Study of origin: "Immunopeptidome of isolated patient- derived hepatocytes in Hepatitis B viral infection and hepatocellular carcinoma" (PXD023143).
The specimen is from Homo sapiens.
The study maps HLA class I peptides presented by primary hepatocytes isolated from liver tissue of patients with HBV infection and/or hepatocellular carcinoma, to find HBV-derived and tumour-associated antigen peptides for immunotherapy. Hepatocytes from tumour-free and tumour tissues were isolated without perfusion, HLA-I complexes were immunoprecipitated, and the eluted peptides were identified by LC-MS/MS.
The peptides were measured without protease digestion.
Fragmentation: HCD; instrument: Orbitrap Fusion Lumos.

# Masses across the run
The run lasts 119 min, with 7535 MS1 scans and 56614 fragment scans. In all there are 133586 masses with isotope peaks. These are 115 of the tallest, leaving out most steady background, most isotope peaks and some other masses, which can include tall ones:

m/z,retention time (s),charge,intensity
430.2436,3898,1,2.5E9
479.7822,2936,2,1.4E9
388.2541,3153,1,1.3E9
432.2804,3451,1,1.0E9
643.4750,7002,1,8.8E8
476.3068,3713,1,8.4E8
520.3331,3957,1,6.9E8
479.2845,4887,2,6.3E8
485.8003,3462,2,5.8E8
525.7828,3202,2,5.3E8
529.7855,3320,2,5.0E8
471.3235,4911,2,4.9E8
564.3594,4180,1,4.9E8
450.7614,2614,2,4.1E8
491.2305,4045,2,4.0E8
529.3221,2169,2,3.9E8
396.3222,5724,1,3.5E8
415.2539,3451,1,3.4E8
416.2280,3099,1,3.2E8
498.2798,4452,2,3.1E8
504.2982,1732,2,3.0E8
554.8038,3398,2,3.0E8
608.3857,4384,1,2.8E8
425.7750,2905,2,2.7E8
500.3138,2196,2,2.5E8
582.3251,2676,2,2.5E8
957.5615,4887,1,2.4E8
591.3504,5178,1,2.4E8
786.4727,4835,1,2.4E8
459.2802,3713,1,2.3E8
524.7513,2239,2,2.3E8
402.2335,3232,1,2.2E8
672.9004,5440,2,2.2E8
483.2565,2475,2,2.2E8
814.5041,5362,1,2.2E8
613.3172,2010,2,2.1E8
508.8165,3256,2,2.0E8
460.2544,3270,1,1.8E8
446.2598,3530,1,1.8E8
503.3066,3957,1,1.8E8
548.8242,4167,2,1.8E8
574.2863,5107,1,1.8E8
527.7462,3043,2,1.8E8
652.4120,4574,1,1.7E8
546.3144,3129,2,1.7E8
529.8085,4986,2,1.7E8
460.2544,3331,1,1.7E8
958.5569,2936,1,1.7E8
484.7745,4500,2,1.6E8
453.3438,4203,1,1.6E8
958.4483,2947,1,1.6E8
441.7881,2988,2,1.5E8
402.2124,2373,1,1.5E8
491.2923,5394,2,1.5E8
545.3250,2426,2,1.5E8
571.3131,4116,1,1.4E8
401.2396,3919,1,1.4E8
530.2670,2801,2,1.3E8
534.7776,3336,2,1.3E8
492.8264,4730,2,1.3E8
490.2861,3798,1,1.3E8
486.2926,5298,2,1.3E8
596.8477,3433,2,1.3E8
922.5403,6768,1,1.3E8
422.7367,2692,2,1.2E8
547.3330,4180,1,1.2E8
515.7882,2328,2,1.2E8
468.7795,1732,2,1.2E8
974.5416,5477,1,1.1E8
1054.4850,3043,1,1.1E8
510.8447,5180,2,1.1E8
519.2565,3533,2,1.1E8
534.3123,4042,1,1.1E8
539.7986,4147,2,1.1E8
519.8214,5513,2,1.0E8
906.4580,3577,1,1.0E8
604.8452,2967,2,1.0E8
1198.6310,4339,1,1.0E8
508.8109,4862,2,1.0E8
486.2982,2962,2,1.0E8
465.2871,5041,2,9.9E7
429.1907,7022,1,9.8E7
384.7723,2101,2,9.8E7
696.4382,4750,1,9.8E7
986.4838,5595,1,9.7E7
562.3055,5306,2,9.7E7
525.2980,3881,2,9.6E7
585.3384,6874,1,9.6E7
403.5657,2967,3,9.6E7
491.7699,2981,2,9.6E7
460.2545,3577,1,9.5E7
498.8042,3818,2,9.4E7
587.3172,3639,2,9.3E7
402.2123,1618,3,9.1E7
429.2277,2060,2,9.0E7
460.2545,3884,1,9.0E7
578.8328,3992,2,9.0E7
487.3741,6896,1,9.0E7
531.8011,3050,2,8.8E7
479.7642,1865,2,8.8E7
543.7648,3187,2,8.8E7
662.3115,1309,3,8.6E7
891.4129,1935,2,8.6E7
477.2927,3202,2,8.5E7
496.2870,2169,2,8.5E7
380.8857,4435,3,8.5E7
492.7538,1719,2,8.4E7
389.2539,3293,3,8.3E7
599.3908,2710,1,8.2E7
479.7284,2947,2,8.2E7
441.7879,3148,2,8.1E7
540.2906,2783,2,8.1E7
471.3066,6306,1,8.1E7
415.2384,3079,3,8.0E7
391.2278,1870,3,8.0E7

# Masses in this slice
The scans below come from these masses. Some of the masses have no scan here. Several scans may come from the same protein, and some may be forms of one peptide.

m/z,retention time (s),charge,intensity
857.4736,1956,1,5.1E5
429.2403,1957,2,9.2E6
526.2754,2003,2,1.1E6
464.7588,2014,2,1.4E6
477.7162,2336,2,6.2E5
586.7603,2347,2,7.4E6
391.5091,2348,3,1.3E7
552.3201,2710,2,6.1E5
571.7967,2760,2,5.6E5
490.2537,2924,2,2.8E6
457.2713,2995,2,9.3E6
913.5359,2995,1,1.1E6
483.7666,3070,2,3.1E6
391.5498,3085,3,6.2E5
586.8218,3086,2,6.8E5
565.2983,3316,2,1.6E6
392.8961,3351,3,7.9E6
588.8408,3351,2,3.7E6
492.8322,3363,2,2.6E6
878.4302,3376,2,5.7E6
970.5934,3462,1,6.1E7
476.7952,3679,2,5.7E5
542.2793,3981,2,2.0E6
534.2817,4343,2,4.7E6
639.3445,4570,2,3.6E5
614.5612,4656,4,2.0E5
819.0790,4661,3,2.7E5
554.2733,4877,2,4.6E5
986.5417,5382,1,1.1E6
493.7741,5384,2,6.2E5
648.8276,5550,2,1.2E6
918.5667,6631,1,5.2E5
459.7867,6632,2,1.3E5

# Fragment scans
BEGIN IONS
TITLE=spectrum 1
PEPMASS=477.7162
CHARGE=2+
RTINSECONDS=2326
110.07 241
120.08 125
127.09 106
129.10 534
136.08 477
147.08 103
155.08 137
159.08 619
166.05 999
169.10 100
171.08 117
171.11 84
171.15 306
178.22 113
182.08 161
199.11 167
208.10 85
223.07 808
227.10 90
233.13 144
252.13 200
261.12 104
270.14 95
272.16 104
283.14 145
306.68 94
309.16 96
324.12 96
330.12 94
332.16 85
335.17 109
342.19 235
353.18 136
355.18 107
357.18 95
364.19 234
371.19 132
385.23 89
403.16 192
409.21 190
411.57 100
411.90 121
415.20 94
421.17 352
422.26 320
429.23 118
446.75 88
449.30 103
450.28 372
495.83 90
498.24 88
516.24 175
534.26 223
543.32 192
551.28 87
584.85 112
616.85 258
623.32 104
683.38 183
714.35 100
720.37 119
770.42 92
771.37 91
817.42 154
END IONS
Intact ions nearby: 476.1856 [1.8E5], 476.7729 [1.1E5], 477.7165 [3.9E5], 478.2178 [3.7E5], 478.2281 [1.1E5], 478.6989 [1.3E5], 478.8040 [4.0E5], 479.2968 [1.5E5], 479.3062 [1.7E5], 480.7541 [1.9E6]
Matched peaks:
  166.05 y1
  223.07 y2
  324.12 y3
  421.17 y4
  261.12 b2
  332.16 b3
  534.26 b5
  159.08 y2-CH4SO
  357.18 y4-CH4SO
  403.16 y4-H2O
  415.20 b4-H2O
  516.24 b5-H2O
  714.35 b7-H2O
  771.37 b8-H2O
  233.13 a2
  252.13 internal-PAT-H2O
  270.14 internal-PAT
  371.19 internal-PATT
  136.08 immonium Y
Best match: YPATTPTGM(ox)
How sure: very high, 99%
Protein: Phosphatidylinositol-binding clathrin assembly protein (PICALM, Q13492)

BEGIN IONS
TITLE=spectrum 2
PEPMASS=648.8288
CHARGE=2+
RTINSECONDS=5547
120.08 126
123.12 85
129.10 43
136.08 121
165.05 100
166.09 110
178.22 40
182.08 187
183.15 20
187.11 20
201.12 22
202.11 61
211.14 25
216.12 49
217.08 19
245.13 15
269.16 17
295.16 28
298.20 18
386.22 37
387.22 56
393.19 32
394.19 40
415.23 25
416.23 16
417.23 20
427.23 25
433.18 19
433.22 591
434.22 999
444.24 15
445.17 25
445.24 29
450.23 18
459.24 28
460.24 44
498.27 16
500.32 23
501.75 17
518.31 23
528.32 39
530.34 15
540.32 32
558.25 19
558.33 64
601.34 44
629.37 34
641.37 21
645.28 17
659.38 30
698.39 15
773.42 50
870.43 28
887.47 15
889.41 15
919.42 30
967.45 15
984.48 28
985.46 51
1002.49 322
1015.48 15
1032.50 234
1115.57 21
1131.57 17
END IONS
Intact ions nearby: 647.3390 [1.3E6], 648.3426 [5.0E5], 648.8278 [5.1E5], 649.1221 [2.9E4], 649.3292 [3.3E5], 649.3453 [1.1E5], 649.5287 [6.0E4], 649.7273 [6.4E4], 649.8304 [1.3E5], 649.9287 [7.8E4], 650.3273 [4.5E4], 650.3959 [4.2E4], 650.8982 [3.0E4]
Matched peaks:
  182.08 y1
  295.16 y2
  211.14 b2
  445.24 b4
  558.33 b5
  659.38 b6
  773.42 b7
  887.47 b8
  1002.49 b9
  1115.57 b10
  427.23 b4-H2O
  540.32 b5-H2O
  641.37 b6-H2O
  870.43 b8-NH3
  984.48 b9-H2O
  985.46 b9-NH3
  183.15 a2
  530.34 a5
  445.17 internal-TNND
  120.08 immonium F
  136.08 immonium Y
Best match: LPFSLTNNDLY
How sure: very high, 98%
Protein: Zinc finger CCHC-type and RNA-binding motif-containing protein 1 (ZCRB1, Q8TBF4)

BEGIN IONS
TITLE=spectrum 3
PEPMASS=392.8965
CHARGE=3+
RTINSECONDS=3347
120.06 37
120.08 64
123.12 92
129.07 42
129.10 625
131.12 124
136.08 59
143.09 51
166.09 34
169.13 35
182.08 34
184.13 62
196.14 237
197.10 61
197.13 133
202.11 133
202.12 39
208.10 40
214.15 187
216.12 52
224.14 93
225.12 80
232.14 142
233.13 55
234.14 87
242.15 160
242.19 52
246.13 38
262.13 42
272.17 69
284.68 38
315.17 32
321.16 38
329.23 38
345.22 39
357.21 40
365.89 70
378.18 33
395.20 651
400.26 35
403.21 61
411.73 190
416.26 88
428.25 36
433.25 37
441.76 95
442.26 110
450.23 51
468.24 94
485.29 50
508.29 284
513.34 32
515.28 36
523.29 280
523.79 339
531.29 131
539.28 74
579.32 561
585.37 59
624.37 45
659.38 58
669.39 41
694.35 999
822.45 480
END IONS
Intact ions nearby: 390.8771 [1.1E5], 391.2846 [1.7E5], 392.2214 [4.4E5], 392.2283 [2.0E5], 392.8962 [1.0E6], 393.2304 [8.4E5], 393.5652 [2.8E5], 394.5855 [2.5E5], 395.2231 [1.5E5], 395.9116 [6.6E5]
Matched peaks:
  182.08 y1
  395.20 y3
  508.29 y4
  579.32 y5
  694.35 y6
  822.45 y7
  411.73 y7++
  242.15 b2
  669.39 b6
  321.16 y2-NH3
  378.18 y3-NH3
  246.13 y4-NH3++
  403.21 y7-NH3++
  523.29 y9-H2O++
  523.79 y9-NH3++
  224.14 b2-H2O
  225.12 b2-NH3
  214.15 a2
  242.19 internal-IK
  315.17 internal-KDA
  357.21 internal-IKD
  428.25 internal-IKDA
  136.08 immonium Y
Best match: IQIKDAIGRY
How sure: very high, 99%
Protein: Threonine--tRNA ligase 1, cytoplasmic (TARS1, P26639)

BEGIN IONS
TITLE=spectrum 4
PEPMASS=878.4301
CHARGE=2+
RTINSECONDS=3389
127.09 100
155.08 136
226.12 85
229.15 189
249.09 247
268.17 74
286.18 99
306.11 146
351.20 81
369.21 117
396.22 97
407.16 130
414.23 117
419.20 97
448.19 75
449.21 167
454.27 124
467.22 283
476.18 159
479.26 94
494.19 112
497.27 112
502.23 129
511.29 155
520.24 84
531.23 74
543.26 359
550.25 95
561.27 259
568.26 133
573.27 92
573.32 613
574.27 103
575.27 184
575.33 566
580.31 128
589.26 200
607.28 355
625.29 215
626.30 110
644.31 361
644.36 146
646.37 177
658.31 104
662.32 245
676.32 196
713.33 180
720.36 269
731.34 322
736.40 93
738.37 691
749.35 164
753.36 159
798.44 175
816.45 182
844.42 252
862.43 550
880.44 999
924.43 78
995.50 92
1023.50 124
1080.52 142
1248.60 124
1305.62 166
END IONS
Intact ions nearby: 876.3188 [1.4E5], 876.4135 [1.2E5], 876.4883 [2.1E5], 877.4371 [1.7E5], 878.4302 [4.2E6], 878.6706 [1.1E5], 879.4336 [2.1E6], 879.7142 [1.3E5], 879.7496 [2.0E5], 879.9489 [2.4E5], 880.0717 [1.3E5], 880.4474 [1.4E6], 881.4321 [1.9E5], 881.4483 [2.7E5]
Matched peaks: none made
Best match: no peptide assigned

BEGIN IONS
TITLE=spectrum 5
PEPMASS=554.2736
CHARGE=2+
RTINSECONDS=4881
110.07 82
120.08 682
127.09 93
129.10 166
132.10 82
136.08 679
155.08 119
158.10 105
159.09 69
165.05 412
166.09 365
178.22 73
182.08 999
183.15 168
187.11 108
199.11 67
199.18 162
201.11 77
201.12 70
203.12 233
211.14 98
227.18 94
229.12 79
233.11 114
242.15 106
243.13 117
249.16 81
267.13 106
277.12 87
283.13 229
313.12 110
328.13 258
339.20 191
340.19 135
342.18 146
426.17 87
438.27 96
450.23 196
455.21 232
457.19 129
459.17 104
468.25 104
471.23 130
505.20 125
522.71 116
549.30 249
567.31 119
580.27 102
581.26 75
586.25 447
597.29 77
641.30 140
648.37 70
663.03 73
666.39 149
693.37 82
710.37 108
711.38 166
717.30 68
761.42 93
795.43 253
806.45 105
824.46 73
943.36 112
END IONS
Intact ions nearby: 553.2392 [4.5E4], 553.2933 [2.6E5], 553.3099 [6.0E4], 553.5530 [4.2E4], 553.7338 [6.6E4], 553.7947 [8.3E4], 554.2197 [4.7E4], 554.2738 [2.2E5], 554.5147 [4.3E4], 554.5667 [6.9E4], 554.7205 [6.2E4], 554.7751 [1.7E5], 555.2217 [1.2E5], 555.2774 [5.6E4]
Matched peaks:
  182.08 y1
  313.12 y2
  340.19 b3
  468.25 b4
  567.31 b5
  666.39 b6
  795.43 b7
  450.23 b4-H2O
  549.30 b5-H2O
  648.37 b6-H2O
  199.11 a2
  339.20 internal-PLQ
  438.27 internal-PLQV
  136.08 immonium Y
Best match: EPLQVVEMY
How sure: very high, 99%
Protein: Transmembrane protein 131 (TMEM131, Q92545)

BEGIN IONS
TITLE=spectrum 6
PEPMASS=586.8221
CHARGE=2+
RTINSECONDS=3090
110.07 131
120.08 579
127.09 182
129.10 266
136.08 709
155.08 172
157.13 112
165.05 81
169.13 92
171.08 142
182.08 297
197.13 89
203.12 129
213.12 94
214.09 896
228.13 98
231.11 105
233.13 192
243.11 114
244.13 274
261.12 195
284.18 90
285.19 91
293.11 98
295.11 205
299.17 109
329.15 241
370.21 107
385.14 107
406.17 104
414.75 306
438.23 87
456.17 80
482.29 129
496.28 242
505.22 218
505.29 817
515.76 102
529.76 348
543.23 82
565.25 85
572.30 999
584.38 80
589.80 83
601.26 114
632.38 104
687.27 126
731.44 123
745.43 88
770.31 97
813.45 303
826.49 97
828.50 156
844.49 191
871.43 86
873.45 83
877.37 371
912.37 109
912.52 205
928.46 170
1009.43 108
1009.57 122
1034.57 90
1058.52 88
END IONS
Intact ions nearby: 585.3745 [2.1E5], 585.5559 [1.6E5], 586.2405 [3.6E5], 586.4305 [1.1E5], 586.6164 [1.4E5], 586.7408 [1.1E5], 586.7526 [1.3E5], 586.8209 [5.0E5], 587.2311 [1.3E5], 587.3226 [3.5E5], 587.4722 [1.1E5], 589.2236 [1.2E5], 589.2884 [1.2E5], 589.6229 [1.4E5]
Matched peaks:
  182.08 y1
  329.15 y2
  813.45 y6
  912.52 y7
  1009.57 y8
  505.29 y8++
  261.12 b2
  745.43 b6
  844.49 b7
  496.28 b8++
  826.49 b7-H2O
  233.13 a2
  120.08 immonium F
  136.08 immonium Y
Best match: YPVKEKVFY
How sure: very high, 99%
Protein: Epoxide hydrolase 1 (EPHX1, P07099)

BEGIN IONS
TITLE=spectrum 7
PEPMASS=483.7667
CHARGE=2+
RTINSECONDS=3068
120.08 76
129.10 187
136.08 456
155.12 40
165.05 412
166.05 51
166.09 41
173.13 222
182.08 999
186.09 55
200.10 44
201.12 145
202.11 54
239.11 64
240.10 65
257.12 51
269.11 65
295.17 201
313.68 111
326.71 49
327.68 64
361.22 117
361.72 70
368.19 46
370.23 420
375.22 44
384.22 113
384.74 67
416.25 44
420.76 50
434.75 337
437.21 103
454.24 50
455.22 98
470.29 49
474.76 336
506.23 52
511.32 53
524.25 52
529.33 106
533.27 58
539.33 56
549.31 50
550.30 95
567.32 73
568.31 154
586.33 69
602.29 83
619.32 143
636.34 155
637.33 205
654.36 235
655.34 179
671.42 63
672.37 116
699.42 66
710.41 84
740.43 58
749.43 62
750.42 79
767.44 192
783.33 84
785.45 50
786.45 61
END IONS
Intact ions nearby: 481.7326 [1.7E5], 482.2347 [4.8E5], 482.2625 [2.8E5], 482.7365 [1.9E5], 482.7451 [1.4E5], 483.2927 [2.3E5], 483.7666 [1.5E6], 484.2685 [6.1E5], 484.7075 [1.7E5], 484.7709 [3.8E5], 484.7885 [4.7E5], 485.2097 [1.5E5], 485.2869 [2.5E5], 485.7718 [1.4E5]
Matched peaks:
  182.08 y1
  295.17 y2
  710.41 y6
  257.12 b2
  672.37 b6
  785.45 b7
  239.11 b2-H2O
  240.10 b2-NH3
  368.19 b3-NH3
  454.24 b4-H2O
  455.22 b4-NH3
  567.32 b5-H2O
  568.31 b5-NH3
  654.36 b6-H2O
  655.34 b6-NH3
  327.68 b6-H2O++
  767.44 b7-H2O
  384.22 b7-H2O++
  474.76 precursor-H2O++
  173.13 internal-SI-CO
  201.12 internal-SI
  416.25 internal-KSIS
  136.08 immonium Y
Best match: QQKSISLY
How sure: high, 90%
Protein: Transmembrane protein 131 (TMEM131, Q92545)

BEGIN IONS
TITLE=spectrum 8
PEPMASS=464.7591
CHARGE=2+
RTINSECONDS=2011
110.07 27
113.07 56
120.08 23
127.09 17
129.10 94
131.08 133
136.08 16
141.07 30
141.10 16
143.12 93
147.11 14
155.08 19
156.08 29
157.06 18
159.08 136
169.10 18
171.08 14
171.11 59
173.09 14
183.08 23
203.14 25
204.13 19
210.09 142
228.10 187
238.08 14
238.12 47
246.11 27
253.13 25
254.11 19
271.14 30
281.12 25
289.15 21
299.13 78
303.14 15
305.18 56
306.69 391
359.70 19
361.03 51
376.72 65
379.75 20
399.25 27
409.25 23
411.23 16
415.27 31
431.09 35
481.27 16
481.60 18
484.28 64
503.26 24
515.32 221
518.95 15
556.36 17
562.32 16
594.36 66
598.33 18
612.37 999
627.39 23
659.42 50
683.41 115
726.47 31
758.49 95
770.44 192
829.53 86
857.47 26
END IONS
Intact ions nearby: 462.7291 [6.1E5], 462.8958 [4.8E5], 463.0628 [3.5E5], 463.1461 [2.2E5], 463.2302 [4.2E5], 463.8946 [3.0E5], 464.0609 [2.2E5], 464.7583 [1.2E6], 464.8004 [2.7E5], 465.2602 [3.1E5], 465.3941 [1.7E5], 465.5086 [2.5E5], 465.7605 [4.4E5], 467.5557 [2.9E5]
Matched peaks:
  147.11 y1
  204.13 y2
  305.18 y3
  515.32 y5
  612.37 y6
  306.69 y6++
  683.41 y7
  770.44 y8
  857.47 y9
  159.08 b2
  246.11 b3
  129.10 y1-H2O
  594.36 y6-H2O
  376.72 y8-H2O++
  141.07 b2-H2O
  228.10 b3-H2O
  299.13 b4-H2O
  131.08 a2
  141.10 internal-AP-CO
  169.10 internal-AP
  409.25 internal-PPLT
Best match: ASSAPPLTGK
How sure: very high, 99%
Protein: POZ-, AT hook-, and zinc finger-containing protein 1 (PATZ1, Q9HBE1)

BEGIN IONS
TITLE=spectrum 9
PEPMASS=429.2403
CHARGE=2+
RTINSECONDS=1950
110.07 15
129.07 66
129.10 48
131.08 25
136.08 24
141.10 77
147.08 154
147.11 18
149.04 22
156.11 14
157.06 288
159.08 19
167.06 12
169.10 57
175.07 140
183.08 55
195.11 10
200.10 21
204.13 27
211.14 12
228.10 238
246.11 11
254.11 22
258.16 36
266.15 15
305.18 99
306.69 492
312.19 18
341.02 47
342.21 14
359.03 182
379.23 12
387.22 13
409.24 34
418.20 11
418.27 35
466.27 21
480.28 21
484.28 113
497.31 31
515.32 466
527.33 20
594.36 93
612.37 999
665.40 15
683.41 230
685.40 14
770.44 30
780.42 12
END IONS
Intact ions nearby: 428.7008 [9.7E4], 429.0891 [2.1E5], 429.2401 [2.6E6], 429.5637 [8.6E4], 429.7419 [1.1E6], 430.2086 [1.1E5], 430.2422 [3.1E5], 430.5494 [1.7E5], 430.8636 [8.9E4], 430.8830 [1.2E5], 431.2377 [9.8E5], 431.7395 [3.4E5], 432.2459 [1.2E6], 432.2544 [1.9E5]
Relative to scan 8, the neutral mass is about 71.04 Da lighter. The peaks in common include scan 8's y1, y2, y3, y5, y6, y6++, y7 and y8. Shifted by that mass: scan 8's b3 to 175.07 (b2 here).
Matched peaks:
  147.11 y1
  204.13 y2
  305.18 y3
  418.27 y4
  515.32 y5
  258.16 y5++
  612.37 y6
  306.69 y6++
  683.41 y7
  342.21 y7++
  770.44 y8
  175.07 b2
  246.11 b3
  129.10 y1-H2O
  497.31 y5-H2O
  594.36 y6-H2O
  665.40 y7-H2O
  157.06 b2-H2O
  228.10 b3-H2O
  147.08 a2
  131.08 internal-SA-CO
  141.10 internal-AP-CO
  159.08 internal-SA
  169.10 internal-AP
  195.11 internal-PP
  211.14 internal-PL
  266.15 internal-APP
  312.19 internal-PLT
  379.23 internal-APPL
  409.24 internal-PPLT
  466.27 internal-PPLTG
Best match: SSAPPLTGK
How sure: very high, 99%
Protein: POZ-, AT hook-, and zinc finger-containing protein 1 (PATZ1, Q9HBE1)

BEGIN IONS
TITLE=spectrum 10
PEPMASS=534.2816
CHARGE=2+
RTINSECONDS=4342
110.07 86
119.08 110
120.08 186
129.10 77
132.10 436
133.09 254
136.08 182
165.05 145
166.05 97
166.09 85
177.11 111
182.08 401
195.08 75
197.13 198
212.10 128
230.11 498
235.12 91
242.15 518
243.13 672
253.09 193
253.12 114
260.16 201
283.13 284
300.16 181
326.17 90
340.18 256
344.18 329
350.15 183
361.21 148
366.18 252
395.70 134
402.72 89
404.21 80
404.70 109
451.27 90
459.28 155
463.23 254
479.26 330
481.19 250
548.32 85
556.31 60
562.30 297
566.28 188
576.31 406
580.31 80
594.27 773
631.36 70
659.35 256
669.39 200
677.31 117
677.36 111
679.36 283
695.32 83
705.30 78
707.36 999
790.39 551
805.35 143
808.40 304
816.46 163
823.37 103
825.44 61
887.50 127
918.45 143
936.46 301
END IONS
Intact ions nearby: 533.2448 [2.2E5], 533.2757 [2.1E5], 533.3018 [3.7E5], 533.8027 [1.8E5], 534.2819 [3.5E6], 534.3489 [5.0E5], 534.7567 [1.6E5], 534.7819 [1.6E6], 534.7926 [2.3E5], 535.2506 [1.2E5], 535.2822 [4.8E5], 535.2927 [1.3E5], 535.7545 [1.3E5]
Matched peaks:
  132.10 y1
  260.16 y2
  361.21 y3
  481.19 b4
  594.27 b5
  707.36 b6
  808.40 b7
  404.70 b7++
  936.46 b8
  242.15 y2-H2O
  243.13 y2-NH3
  344.18 y3-NH3
  790.39 b7-H2O
  395.70 b7-H2O++
  918.45 b8-H2O
  566.28 a5
  679.36 a6
  350.15 internal-PHD
  366.18 internal-HDL
  463.23 internal-PHDL
  479.26 internal-HDLI
  576.31 internal-PHDLI
  677.36 internal-PHDLIT
  110.07 immonium H
Best match: MPHDLITQL
How sure: very high, 99%
Protein: Gamma-tubulin complex component 2 (TUBGCP2, Q9BSJ2)

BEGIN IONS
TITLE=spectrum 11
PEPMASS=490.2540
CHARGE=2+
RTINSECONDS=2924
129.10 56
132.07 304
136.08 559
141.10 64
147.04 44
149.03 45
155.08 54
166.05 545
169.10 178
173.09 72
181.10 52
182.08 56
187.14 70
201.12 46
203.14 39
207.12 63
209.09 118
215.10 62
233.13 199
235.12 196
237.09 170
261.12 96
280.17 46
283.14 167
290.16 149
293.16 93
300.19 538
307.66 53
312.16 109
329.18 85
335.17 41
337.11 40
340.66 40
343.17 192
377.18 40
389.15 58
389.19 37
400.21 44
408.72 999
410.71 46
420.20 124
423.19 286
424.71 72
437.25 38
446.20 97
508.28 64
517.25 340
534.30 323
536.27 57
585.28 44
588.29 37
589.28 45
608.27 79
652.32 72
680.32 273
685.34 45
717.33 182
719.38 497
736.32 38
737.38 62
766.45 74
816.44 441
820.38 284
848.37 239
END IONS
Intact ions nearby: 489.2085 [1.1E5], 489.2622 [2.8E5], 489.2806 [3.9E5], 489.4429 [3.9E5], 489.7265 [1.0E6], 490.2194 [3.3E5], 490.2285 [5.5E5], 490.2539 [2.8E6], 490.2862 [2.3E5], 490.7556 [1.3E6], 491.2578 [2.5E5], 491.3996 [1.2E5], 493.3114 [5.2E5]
Matched peaks:
  203.14 y2
  300.19 y3
  437.25 y4
  534.30 y5
  719.38 y7
  816.44 y8
  408.72 y8++
  261.12 b2
  446.20 b4
  680.32 b6
  340.66 b6++
  389.19 b7++
  424.71 b8++
  400.21 y8-NH3++
  233.13 a2
  652.32 a6
  141.10 internal-PA-CO
  155.08 internal-PG
  169.10 internal-PA
  207.12 internal-PH-CO
  235.12 internal-PH
  283.14 internal-PGQ
  420.20 internal-GQPH
  517.25 internal-PGQPH
  136.08 immonium Y
Best match: YPGQPHPAL
How sure: very high, 99%
Protein: Transcription factor HES-1 (HES1, Q14469)

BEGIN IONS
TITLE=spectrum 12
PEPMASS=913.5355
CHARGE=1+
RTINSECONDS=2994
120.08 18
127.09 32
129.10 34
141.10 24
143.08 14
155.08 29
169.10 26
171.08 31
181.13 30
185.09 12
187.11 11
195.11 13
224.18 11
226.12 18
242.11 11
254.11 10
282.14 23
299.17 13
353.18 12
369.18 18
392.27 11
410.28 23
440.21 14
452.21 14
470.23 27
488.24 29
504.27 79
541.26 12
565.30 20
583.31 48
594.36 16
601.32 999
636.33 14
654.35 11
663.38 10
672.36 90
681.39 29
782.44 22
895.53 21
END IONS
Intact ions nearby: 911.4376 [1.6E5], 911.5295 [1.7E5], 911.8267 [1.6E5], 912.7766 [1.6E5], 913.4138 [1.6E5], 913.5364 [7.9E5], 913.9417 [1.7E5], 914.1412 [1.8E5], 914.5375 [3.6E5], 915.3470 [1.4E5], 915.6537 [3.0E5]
Matched peaks:
  504.27 y5
  601.32 y6
  672.36 y7
  410.28 b4
  594.36 b6
  681.39 b7
  782.44 b8
  583.31 y6-H2O
  654.35 y7-H2O
  392.27 b4-H2O
  663.38 b7-H2O
  895.53 precursor-H2O
  141.10 internal-AP-CO
  169.10 internal-AP
  185.09 internal-PS
  195.11 internal-PP
  282.14 internal-PPS
  353.18 internal-APPS
  369.18 internal-PPSS
  470.23 internal-PPSST
Best match: KLAPPSSTL
How sure: very high, 99%
Protein: KAT8 regulatory NSL complex subunit 1 (KANSL1, Q7Z3B3)

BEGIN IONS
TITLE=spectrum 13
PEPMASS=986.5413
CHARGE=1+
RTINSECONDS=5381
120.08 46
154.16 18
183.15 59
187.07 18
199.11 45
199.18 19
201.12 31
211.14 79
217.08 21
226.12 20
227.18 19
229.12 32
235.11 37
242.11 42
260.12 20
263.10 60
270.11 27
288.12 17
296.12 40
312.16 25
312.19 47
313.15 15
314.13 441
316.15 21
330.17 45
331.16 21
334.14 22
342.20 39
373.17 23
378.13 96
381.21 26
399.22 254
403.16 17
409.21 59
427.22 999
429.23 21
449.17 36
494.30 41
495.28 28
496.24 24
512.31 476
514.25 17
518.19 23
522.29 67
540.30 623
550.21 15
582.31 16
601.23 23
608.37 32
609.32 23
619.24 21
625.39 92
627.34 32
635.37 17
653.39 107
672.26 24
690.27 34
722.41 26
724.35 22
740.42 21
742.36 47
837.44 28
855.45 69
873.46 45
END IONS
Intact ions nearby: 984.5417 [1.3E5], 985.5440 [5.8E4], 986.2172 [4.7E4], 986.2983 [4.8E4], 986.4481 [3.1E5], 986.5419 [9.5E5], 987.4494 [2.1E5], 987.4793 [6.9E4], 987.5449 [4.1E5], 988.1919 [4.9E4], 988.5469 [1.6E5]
Matched peaks:
  873.46 y8
  211.14 b2
  312.19 b3
  427.22 b4
  540.30 b5
  653.39 b6
  740.42 b7
  855.45 b8
  229.12 y2-H2O
  316.15 y3-H2O
  429.23 y4-H2O
  409.21 b4-H2O
  522.29 b5-H2O
  635.37 b6-H2O
  722.41 b7-H2O
  837.44 b8-H2O
  183.15 a2
  399.22 a4
  512.31 a5
  625.39 a6
  199.11 internal-PT
  199.18 internal-II-CO
  201.12 internal-IS
  217.08 internal-TD
  227.18 internal-II
  296.12 internal-PTD-H2O
  312.16 internal-TDI-H2O
  314.13 internal-PTD
  330.17 internal-TDI
  342.20 internal-DII
  627.34 internal-PTDIIS
Best match: IPTDIISDL
How sure: very high, 99%
Protein: Antiviral innate immune response receptor RIG-I (RIGI, O95786)

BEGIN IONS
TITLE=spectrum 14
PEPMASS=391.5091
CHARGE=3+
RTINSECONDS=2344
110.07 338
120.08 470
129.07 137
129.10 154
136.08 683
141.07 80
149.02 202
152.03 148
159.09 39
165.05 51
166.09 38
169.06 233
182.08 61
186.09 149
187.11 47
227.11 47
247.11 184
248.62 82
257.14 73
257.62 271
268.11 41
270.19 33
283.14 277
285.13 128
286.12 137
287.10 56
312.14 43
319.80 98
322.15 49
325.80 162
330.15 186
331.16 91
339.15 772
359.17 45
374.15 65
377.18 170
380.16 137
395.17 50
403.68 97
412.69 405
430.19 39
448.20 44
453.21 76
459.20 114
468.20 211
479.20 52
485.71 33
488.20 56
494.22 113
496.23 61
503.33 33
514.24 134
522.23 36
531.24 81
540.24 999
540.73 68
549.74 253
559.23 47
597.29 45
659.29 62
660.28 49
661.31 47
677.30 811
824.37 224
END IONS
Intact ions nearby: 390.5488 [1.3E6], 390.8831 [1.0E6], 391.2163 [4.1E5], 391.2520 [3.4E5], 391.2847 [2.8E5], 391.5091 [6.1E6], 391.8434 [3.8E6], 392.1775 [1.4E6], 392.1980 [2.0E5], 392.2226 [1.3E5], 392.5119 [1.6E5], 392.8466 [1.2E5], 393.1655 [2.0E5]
Matched peaks:
  182.08 y1
  453.21 y3
  540.24 y4
  677.30 y5
  339.15 y5++
  824.37 y6
  412.69 y6++
  494.22 y7++
  186.09 b2
  522.23 y4-H2O
  659.29 y5-H2O
  660.28 y5-NH3
  330.15 y5-H2O++
  403.68 y6-H2O++
  485.71 y7-NH3++
  549.74 y8-NH3++
  169.06 b2-NH3
  479.20 b4-NH3
  257.14 internal-FH-CO
  285.13 internal-FH
  359.17 internal-SRD
  448.20 internal-YFH
  496.23 internal-HSRD
  110.07 immonium H
  120.08 immonium F
  136.08 immonium Y
Best match: GQYFHSRDY
How sure: very high, 99%
Protein: Flavin-containing monooxygenase 5 (FMO5, P49326)

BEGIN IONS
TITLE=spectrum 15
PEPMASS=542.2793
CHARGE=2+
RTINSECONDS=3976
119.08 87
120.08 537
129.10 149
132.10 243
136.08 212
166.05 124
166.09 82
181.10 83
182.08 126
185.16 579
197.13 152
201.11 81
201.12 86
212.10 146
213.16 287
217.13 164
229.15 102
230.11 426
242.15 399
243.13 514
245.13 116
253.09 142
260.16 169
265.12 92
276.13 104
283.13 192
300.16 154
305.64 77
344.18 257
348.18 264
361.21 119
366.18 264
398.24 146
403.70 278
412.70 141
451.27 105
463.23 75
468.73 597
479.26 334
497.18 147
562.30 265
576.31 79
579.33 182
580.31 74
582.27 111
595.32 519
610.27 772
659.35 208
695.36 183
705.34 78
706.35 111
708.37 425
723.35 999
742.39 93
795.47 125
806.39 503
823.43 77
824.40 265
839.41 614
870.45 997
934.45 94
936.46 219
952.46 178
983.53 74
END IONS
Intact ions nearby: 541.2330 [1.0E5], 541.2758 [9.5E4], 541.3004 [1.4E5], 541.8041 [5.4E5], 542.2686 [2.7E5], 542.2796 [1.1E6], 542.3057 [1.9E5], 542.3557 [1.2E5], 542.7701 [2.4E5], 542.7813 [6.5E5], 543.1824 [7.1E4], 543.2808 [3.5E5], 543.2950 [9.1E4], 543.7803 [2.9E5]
Relative to scan 10, this peptide measures about 16.00 Da heavier. The peaks in common include scan 10's y1, y2 and y3. Moved by the same mass, divided by the ion's charge: that scan's b4 to 497.18, b5 to 610.27, b6 to 723.35, b7 to 824.40, b7++ to 412.70.
Matched peaks:
  132.10 y1
  260.16 y2
  361.21 y3
  497.18 b4
  610.27 b5
  305.64 b5++
  723.35 b6
  824.40 b7
  412.70 b7++
  952.46 b8
  242.15 y2-H2O
  243.13 y2-NH3
  344.18 y3-NH3
  181.10 b2-CH4SO
  659.35 b6-CH4SO
  705.34 b6-H2O
  806.39 b7-H2O
  403.70 b7-H2O++
  934.45 b8-H2O
  582.27 a5
  695.36 a6
  366.18 internal-HDL
  463.23 internal-PHDL
  479.26 internal-HDLI
  576.31 internal-PHDLI
Best match: M(ox)PHDLITQL
How sure: very high, 99%
Protein: Gamma-tubulin complex component 2 (TUBGCP2, Q9BSJ2)
Another precursor seems to contribute: FPMEIRQY/2 at m/z 542.27, with y1 182.08, b2 245.13, y4 579.33, y5 708.37, y6 839.41, y7 936.46

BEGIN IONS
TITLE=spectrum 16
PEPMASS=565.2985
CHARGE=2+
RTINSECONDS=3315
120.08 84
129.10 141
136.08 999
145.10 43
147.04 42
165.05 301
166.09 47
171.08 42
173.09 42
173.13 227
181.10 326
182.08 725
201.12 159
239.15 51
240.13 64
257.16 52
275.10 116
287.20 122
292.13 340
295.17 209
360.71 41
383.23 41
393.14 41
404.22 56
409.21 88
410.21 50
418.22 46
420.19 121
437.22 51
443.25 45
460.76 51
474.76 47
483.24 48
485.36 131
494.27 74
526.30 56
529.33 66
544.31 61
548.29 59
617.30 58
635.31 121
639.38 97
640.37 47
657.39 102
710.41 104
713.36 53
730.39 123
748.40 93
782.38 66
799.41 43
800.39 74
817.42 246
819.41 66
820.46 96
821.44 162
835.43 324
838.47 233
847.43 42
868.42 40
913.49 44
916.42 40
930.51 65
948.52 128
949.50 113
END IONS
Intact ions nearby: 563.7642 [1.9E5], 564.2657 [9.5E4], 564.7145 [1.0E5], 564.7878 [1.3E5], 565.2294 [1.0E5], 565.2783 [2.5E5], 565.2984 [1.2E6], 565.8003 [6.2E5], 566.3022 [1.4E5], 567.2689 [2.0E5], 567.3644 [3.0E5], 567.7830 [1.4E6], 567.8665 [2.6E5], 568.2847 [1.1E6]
Against scan 7, this peptide measures about 163.06 Da heavier. Recurring here: that scan's y1, y2 and y6. Shifted by that mass: that scan's b2 to 420.19 (b3 here), b6 to 835.43 (b7 here), b7 to 948.52 (b8 here).
Matched peaks:
  182.08 y1
  295.17 y2
  710.41 y6
  838.47 y7
  292.13 b2
  420.19 b3
  548.29 b4
  635.31 b5
  748.40 b6
  835.43 b7
  418.22 b7++
  948.52 b8
  474.76 b8++
  820.46 y7-H2O
  821.44 y7-NH3
  949.50 y8-NH3
  275.10 b2-NH3
  617.30 b5-H2O
  730.39 b6-H2O
  817.42 b7-H2O
  409.21 b7-H2O++
  930.51 b8-H2O
  173.13 internal-SI-CO
  201.12 internal-SI
  257.16 internal-QK
  136.08 immonium Y
Best match: YQQKSISLY
How sure: very high, 99%
Protein: Transmembrane protein 131 (TMEM131, Q92545)

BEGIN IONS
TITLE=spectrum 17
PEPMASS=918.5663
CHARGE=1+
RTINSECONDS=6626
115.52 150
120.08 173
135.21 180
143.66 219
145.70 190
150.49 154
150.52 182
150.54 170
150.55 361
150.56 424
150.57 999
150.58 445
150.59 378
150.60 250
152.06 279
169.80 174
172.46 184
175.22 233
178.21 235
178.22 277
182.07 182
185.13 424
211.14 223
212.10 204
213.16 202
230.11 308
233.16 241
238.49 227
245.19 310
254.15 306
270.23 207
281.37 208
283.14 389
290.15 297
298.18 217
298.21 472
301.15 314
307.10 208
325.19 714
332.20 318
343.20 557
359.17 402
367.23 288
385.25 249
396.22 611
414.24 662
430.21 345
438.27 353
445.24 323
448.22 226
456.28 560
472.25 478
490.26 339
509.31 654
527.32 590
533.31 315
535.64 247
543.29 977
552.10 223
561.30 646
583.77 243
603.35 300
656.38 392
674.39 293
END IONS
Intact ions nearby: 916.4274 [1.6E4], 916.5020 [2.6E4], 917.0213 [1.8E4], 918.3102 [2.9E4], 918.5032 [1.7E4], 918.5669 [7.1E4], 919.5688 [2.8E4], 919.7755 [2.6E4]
Matched peaks:
  245.19 y2
  185.13 b2
  298.21 b3
  385.25 b4
  456.28 b5
  527.32 b6
  674.39 b7
  603.35 y6-H2O
  367.23 b4-H2O
  438.27 b5-H2O
  509.31 b6-H2O
  656.38 b7-H2O
  212.10 internal-SAA-H2O
  230.11 internal-SAA
  290.15 internal-AAF
  332.20 internal-AFL
  343.20 internal-LSAA
  120.08 immonium F
Best match: ALLSAAFLL
How sure: very high, 99%
Protein: Thioredoxin-related transmembrane protein 2 (TMX2, Q9Y320)

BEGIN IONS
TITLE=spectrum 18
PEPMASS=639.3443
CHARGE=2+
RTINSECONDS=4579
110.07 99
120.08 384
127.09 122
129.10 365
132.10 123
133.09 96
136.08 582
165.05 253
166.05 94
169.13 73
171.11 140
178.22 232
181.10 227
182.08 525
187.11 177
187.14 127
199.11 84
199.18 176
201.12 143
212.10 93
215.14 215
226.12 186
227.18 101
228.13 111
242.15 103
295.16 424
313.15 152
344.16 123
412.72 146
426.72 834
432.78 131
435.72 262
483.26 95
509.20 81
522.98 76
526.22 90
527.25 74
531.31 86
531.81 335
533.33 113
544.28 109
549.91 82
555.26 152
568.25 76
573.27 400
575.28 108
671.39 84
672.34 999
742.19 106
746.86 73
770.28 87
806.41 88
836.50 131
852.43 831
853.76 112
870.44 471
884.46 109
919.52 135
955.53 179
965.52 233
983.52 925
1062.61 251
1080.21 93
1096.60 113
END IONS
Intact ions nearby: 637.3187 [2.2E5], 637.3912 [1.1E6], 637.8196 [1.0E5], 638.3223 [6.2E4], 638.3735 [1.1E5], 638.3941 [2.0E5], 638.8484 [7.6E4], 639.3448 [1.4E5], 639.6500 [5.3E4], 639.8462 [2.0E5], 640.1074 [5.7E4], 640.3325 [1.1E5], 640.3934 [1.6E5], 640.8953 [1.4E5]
Matched peaks:
  182.08 y1
  295.16 y2
  544.28 b5
  672.34 b6
  870.44 b8
  983.52 b9
  1096.60 b10
  852.43 b8-H2O
  919.52 b9-CH4SO
  965.52 b9-H2O
  169.13 a2
  955.53 a9
  344.16 internal-PVM(ox)
  573.27 internal-PVM(ox)TQ
  136.08 immonium Y
Best match: VPVM(ox)TQPTLIY
How sure: very high, 98%
Protein: Phosphatidylinositol-binding clathrin assembly protein (PICALM, Q13492)

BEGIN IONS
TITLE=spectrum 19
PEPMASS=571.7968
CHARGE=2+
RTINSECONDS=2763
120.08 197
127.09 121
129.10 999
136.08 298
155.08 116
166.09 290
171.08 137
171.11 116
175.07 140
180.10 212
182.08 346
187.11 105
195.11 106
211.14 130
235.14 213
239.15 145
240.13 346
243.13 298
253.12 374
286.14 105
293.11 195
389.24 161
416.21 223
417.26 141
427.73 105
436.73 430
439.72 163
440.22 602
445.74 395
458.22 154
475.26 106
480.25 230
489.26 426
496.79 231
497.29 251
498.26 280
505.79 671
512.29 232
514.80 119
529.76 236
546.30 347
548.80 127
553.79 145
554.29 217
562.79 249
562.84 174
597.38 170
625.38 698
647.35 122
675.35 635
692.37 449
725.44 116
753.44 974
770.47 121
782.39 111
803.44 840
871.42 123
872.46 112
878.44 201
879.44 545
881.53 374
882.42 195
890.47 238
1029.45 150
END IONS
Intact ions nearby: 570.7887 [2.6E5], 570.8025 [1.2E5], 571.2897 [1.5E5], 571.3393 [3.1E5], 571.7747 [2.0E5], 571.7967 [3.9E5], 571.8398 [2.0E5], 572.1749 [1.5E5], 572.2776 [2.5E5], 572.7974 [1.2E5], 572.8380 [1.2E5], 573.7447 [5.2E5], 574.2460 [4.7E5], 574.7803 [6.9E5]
Matched peaks:
  166.09 y1
  253.12 y2
  417.26 b3
  546.30 b4
  675.35 b5
  803.44 b6
  890.47 b7
  445.74 b7++
  489.26 b8++
  872.46 b7-H2O
  436.73 b7-H2O++
  480.25 b8-H2O++
  647.35 a5
  562.79 precursor-H2O++
  120.08 immonium F
Best match: RFIEEKSSF
How sure: very high, 99%
Protein: Gamma-tubulin complex component 2 (TUBGCP2, Q9BSJ2)

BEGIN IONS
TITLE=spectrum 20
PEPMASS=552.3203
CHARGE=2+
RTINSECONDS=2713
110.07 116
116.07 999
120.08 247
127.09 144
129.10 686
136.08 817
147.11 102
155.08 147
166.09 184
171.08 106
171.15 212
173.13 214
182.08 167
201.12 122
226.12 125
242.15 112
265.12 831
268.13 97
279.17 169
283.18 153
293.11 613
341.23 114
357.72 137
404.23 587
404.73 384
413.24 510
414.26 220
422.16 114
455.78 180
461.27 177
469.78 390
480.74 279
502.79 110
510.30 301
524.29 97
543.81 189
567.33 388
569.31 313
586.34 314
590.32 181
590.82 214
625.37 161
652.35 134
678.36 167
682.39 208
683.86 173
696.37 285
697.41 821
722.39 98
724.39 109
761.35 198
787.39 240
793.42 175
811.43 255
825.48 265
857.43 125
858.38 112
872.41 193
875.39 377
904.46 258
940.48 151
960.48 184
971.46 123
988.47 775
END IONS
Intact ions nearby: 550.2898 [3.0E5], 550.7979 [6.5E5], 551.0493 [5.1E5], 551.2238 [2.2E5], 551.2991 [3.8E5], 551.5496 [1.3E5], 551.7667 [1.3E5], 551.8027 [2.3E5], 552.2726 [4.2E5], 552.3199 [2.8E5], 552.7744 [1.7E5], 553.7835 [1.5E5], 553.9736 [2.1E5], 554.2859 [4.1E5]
Matched peaks:
  166.09 y1
  279.17 y2
  341.23 b3
  569.31 b5
  697.41 b6
  825.48 b7
  413.24 b7++
  469.78 b8++
  404.23 b7-H2O++
  404.73 b7-NH3++
  461.27 b8-NH3++
  543.81 precursor-NH3++
  120.08 immonium F
Best match: RAINNKQLF
How sure: very high, 98%
Protein: Zinc finger CCHC-type and RNA-binding motif-containing protein 1 (ZCRB1, Q8TBF4)

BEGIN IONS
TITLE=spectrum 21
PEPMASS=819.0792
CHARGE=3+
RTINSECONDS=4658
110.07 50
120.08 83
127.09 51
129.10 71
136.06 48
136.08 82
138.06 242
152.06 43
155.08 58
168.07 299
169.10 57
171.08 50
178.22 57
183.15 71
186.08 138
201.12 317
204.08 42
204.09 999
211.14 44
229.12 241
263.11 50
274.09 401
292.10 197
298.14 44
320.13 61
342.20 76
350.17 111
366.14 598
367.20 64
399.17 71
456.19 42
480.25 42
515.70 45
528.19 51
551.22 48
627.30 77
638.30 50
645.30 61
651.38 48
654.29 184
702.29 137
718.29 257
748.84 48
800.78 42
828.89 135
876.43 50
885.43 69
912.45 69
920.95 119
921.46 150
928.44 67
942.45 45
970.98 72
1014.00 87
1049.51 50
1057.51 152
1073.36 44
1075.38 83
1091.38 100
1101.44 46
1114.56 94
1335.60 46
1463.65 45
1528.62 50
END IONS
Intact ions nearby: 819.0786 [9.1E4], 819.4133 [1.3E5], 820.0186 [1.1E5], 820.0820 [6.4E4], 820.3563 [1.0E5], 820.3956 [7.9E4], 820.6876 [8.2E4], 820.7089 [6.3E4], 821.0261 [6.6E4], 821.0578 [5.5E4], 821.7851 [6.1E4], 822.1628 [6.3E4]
Matched peaks:
  651.38 y6
  828.89 y15++
  885.43 y16++
  920.95 y17++
  1014.00 y19++
  1057.51 y20++
  229.12 b2
  342.20 b3
  876.43 y16-H2O++
  912.45 y17-NH3++
  942.45 b18-H2O++
  201.12 a2
  110.07 immonium H
  921.46 y17++ iso1
Best match: DLLSSVALSGTNHEHDQPAHLTL
How sure: high, 90%
Protein: Electron transfer flavoprotein-ubiquinone oxidoreductase, mitochondrial (ETFDH, Q16134)

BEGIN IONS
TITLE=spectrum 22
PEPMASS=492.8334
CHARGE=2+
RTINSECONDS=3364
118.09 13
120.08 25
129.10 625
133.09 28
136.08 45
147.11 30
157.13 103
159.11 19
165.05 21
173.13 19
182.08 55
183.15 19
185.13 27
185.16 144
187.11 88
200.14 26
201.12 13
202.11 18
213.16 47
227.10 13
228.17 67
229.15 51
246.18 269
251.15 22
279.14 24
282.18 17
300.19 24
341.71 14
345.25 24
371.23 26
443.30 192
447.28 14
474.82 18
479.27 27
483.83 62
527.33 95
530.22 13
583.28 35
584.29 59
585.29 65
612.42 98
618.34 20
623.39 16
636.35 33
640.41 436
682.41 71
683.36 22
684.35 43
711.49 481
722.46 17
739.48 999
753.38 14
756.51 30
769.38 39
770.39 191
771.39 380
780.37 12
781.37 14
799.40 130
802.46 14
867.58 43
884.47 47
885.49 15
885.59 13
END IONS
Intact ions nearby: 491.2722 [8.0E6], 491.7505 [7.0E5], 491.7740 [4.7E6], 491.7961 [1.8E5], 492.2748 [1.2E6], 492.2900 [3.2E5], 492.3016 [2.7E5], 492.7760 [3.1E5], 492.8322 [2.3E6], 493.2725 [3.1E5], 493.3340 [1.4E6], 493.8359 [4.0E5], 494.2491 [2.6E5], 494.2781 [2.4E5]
Matched peaks:
  118.09 y1
  246.18 y2
  345.25 y3
  527.33 b5
  640.41 b6
  739.48 b7
  867.58 b8
  228.17 y2-H2O
  229.15 y2-NH3
  623.39 b6-NH3
  722.46 b7-NH3
  612.42 a6
  711.49 a7
  483.83 precursor-H2O++
  371.23 internal-IISG
Best match: RIISGLVKV
How sure: high, 95%
Protein: Flavin-containing monooxygenase 5 (FMO5, P49326)

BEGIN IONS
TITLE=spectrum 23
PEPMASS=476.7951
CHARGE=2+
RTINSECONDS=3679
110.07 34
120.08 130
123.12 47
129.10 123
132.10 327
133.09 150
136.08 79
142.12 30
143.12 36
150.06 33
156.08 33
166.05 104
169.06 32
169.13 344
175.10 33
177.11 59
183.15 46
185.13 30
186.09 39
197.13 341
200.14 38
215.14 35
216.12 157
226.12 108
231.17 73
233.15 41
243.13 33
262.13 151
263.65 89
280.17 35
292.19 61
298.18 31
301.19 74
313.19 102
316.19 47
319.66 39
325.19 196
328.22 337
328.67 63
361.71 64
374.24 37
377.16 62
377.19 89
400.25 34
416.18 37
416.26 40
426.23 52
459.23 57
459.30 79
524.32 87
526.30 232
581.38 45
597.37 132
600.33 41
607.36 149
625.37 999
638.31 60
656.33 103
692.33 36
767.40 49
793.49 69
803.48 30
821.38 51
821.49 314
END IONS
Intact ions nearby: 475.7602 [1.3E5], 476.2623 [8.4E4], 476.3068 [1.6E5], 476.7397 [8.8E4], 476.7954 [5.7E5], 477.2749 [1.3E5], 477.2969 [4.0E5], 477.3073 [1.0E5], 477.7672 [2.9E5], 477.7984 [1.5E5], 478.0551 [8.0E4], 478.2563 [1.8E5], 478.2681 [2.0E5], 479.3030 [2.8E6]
Matched peaks:
  132.10 y1
  231.17 y2
  328.22 y3
  200.14 b2
  301.19 b3
  526.30 b5
  263.65 b5++
  625.37 b6
  313.19 b6++
  361.71 b7++
  821.49 b8
  607.36 b6-H2O
  803.48 b8-H2O
  597.37 a6
  793.49 a8
  169.13 internal-VP-CO
  197.13 internal-VP
  226.12 internal-PQ
  325.19 internal-PQV
  426.23 internal-TPQV
Best match: KATPQVPVL
How sure: very high, 99%
Protein: Gamma-tubulin complex component 2 (TUBGCP2, Q9BSJ2)

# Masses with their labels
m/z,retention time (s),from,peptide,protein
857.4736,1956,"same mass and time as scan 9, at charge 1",SSAPPLTGK,PATZ1
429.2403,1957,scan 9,SSAPPLTGK,PATZ1
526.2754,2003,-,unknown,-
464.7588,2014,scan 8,ASSAPPLTGK,PATZ1
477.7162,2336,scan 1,YPATTPTGM(ox),PICALM
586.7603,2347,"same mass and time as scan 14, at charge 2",GQYFHSRDY,FMO5
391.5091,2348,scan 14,GQYFHSRDY,FMO5
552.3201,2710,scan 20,RAINNKQLF,ZCRB1
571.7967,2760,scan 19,RFIEEKSSF,TUBGCP2
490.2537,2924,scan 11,YPGQPHPAL,HES1
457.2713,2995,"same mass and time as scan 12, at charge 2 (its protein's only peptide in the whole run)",KLAPPSSTL,KANSL1 (rests on one peptide)
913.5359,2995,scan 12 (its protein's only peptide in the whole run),KLAPPSSTL,KANSL1 (rests on one peptide)
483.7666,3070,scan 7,QQKSISLY,TMEM131
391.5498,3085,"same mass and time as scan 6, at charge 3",YPVKEKVFY,EPHX1
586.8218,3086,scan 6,YPVKEKVFY,EPHX1
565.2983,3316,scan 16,YQQKSISLY,TMEM131
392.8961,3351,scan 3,IQIKDAIGRY,TARS1
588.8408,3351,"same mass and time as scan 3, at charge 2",IQIKDAIGRY,TARS1
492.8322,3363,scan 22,RIISGLVKV,FMO5
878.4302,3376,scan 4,unknown,-
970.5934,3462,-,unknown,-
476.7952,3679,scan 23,KATPQVPVL,TUBGCP2
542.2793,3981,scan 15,M(ox)PHDLITQL,TUBGCP2
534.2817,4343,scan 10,MPHDLITQL,TUBGCP2
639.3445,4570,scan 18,VPVM(ox)TQPTLIY,PICALM
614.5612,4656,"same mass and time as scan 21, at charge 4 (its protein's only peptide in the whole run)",DLLSSVALSGTNHEHDQPAHLTL,ETFDH (rests on one peptide)
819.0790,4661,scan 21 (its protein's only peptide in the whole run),DLLSSVALSGTNHEHDQPAHLTL,ETFDH (rests on one peptide)
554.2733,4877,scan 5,EPLQVVEMY,TMEM131
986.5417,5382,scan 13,IPTDIISDL,RIGI
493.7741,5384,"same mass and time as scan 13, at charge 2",IPTDIISDL,RIGI
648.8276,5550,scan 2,LPFSLTNNDLY,ZCRB1
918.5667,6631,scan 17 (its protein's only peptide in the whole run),ALLSAAFLL,TMX2 (rests on one peptide)
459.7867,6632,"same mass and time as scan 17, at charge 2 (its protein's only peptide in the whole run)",ALLSAAFLL,TMX2 (rests on one peptide)

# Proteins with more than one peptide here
- Scans 1 and 18: 2 peptides of Phosphatidylinositol-binding clathrin assembly protein (PICALM, Q13492). These scans cover residues 600-608 and 620-630 of its 652 residues.
- Scans 2 and 20: 2 peptides of Zinc finger CCHC-type and RNA-binding motif-containing protein 1 (ZCRB1, Q8TBF4). These scans cover residues 17-27 and 69-77 of its 217 residues.
- Scans 5, 7 and 16: 3 peptides of Transmembrane protein 131 (TMEM131, Q92545). These scans cover residues 93-101 and 238-246 of its 1883 residues.
- Scans 8 and 9: 2 peptides of POZ-, AT hook-, and zinc finger-containing protein 1 (PATZ1, Q9HBE1). These scans cover residues 255-264 of its 687 residues.
- Scans 10, 15, 19 and 23: 3 peptides of Gamma-tubulin complex component 2 (TUBGCP2, Q9BSJ2). These scans cover residues 275-283, 578-586 and 879-887 of its 902 residues.
- Scans 14 and 22: 2 peptides of Flavin-containing monooxygenase 5 (FMO5, P49326). These scans cover residues 169-177 and 292-300 of its 533 residues.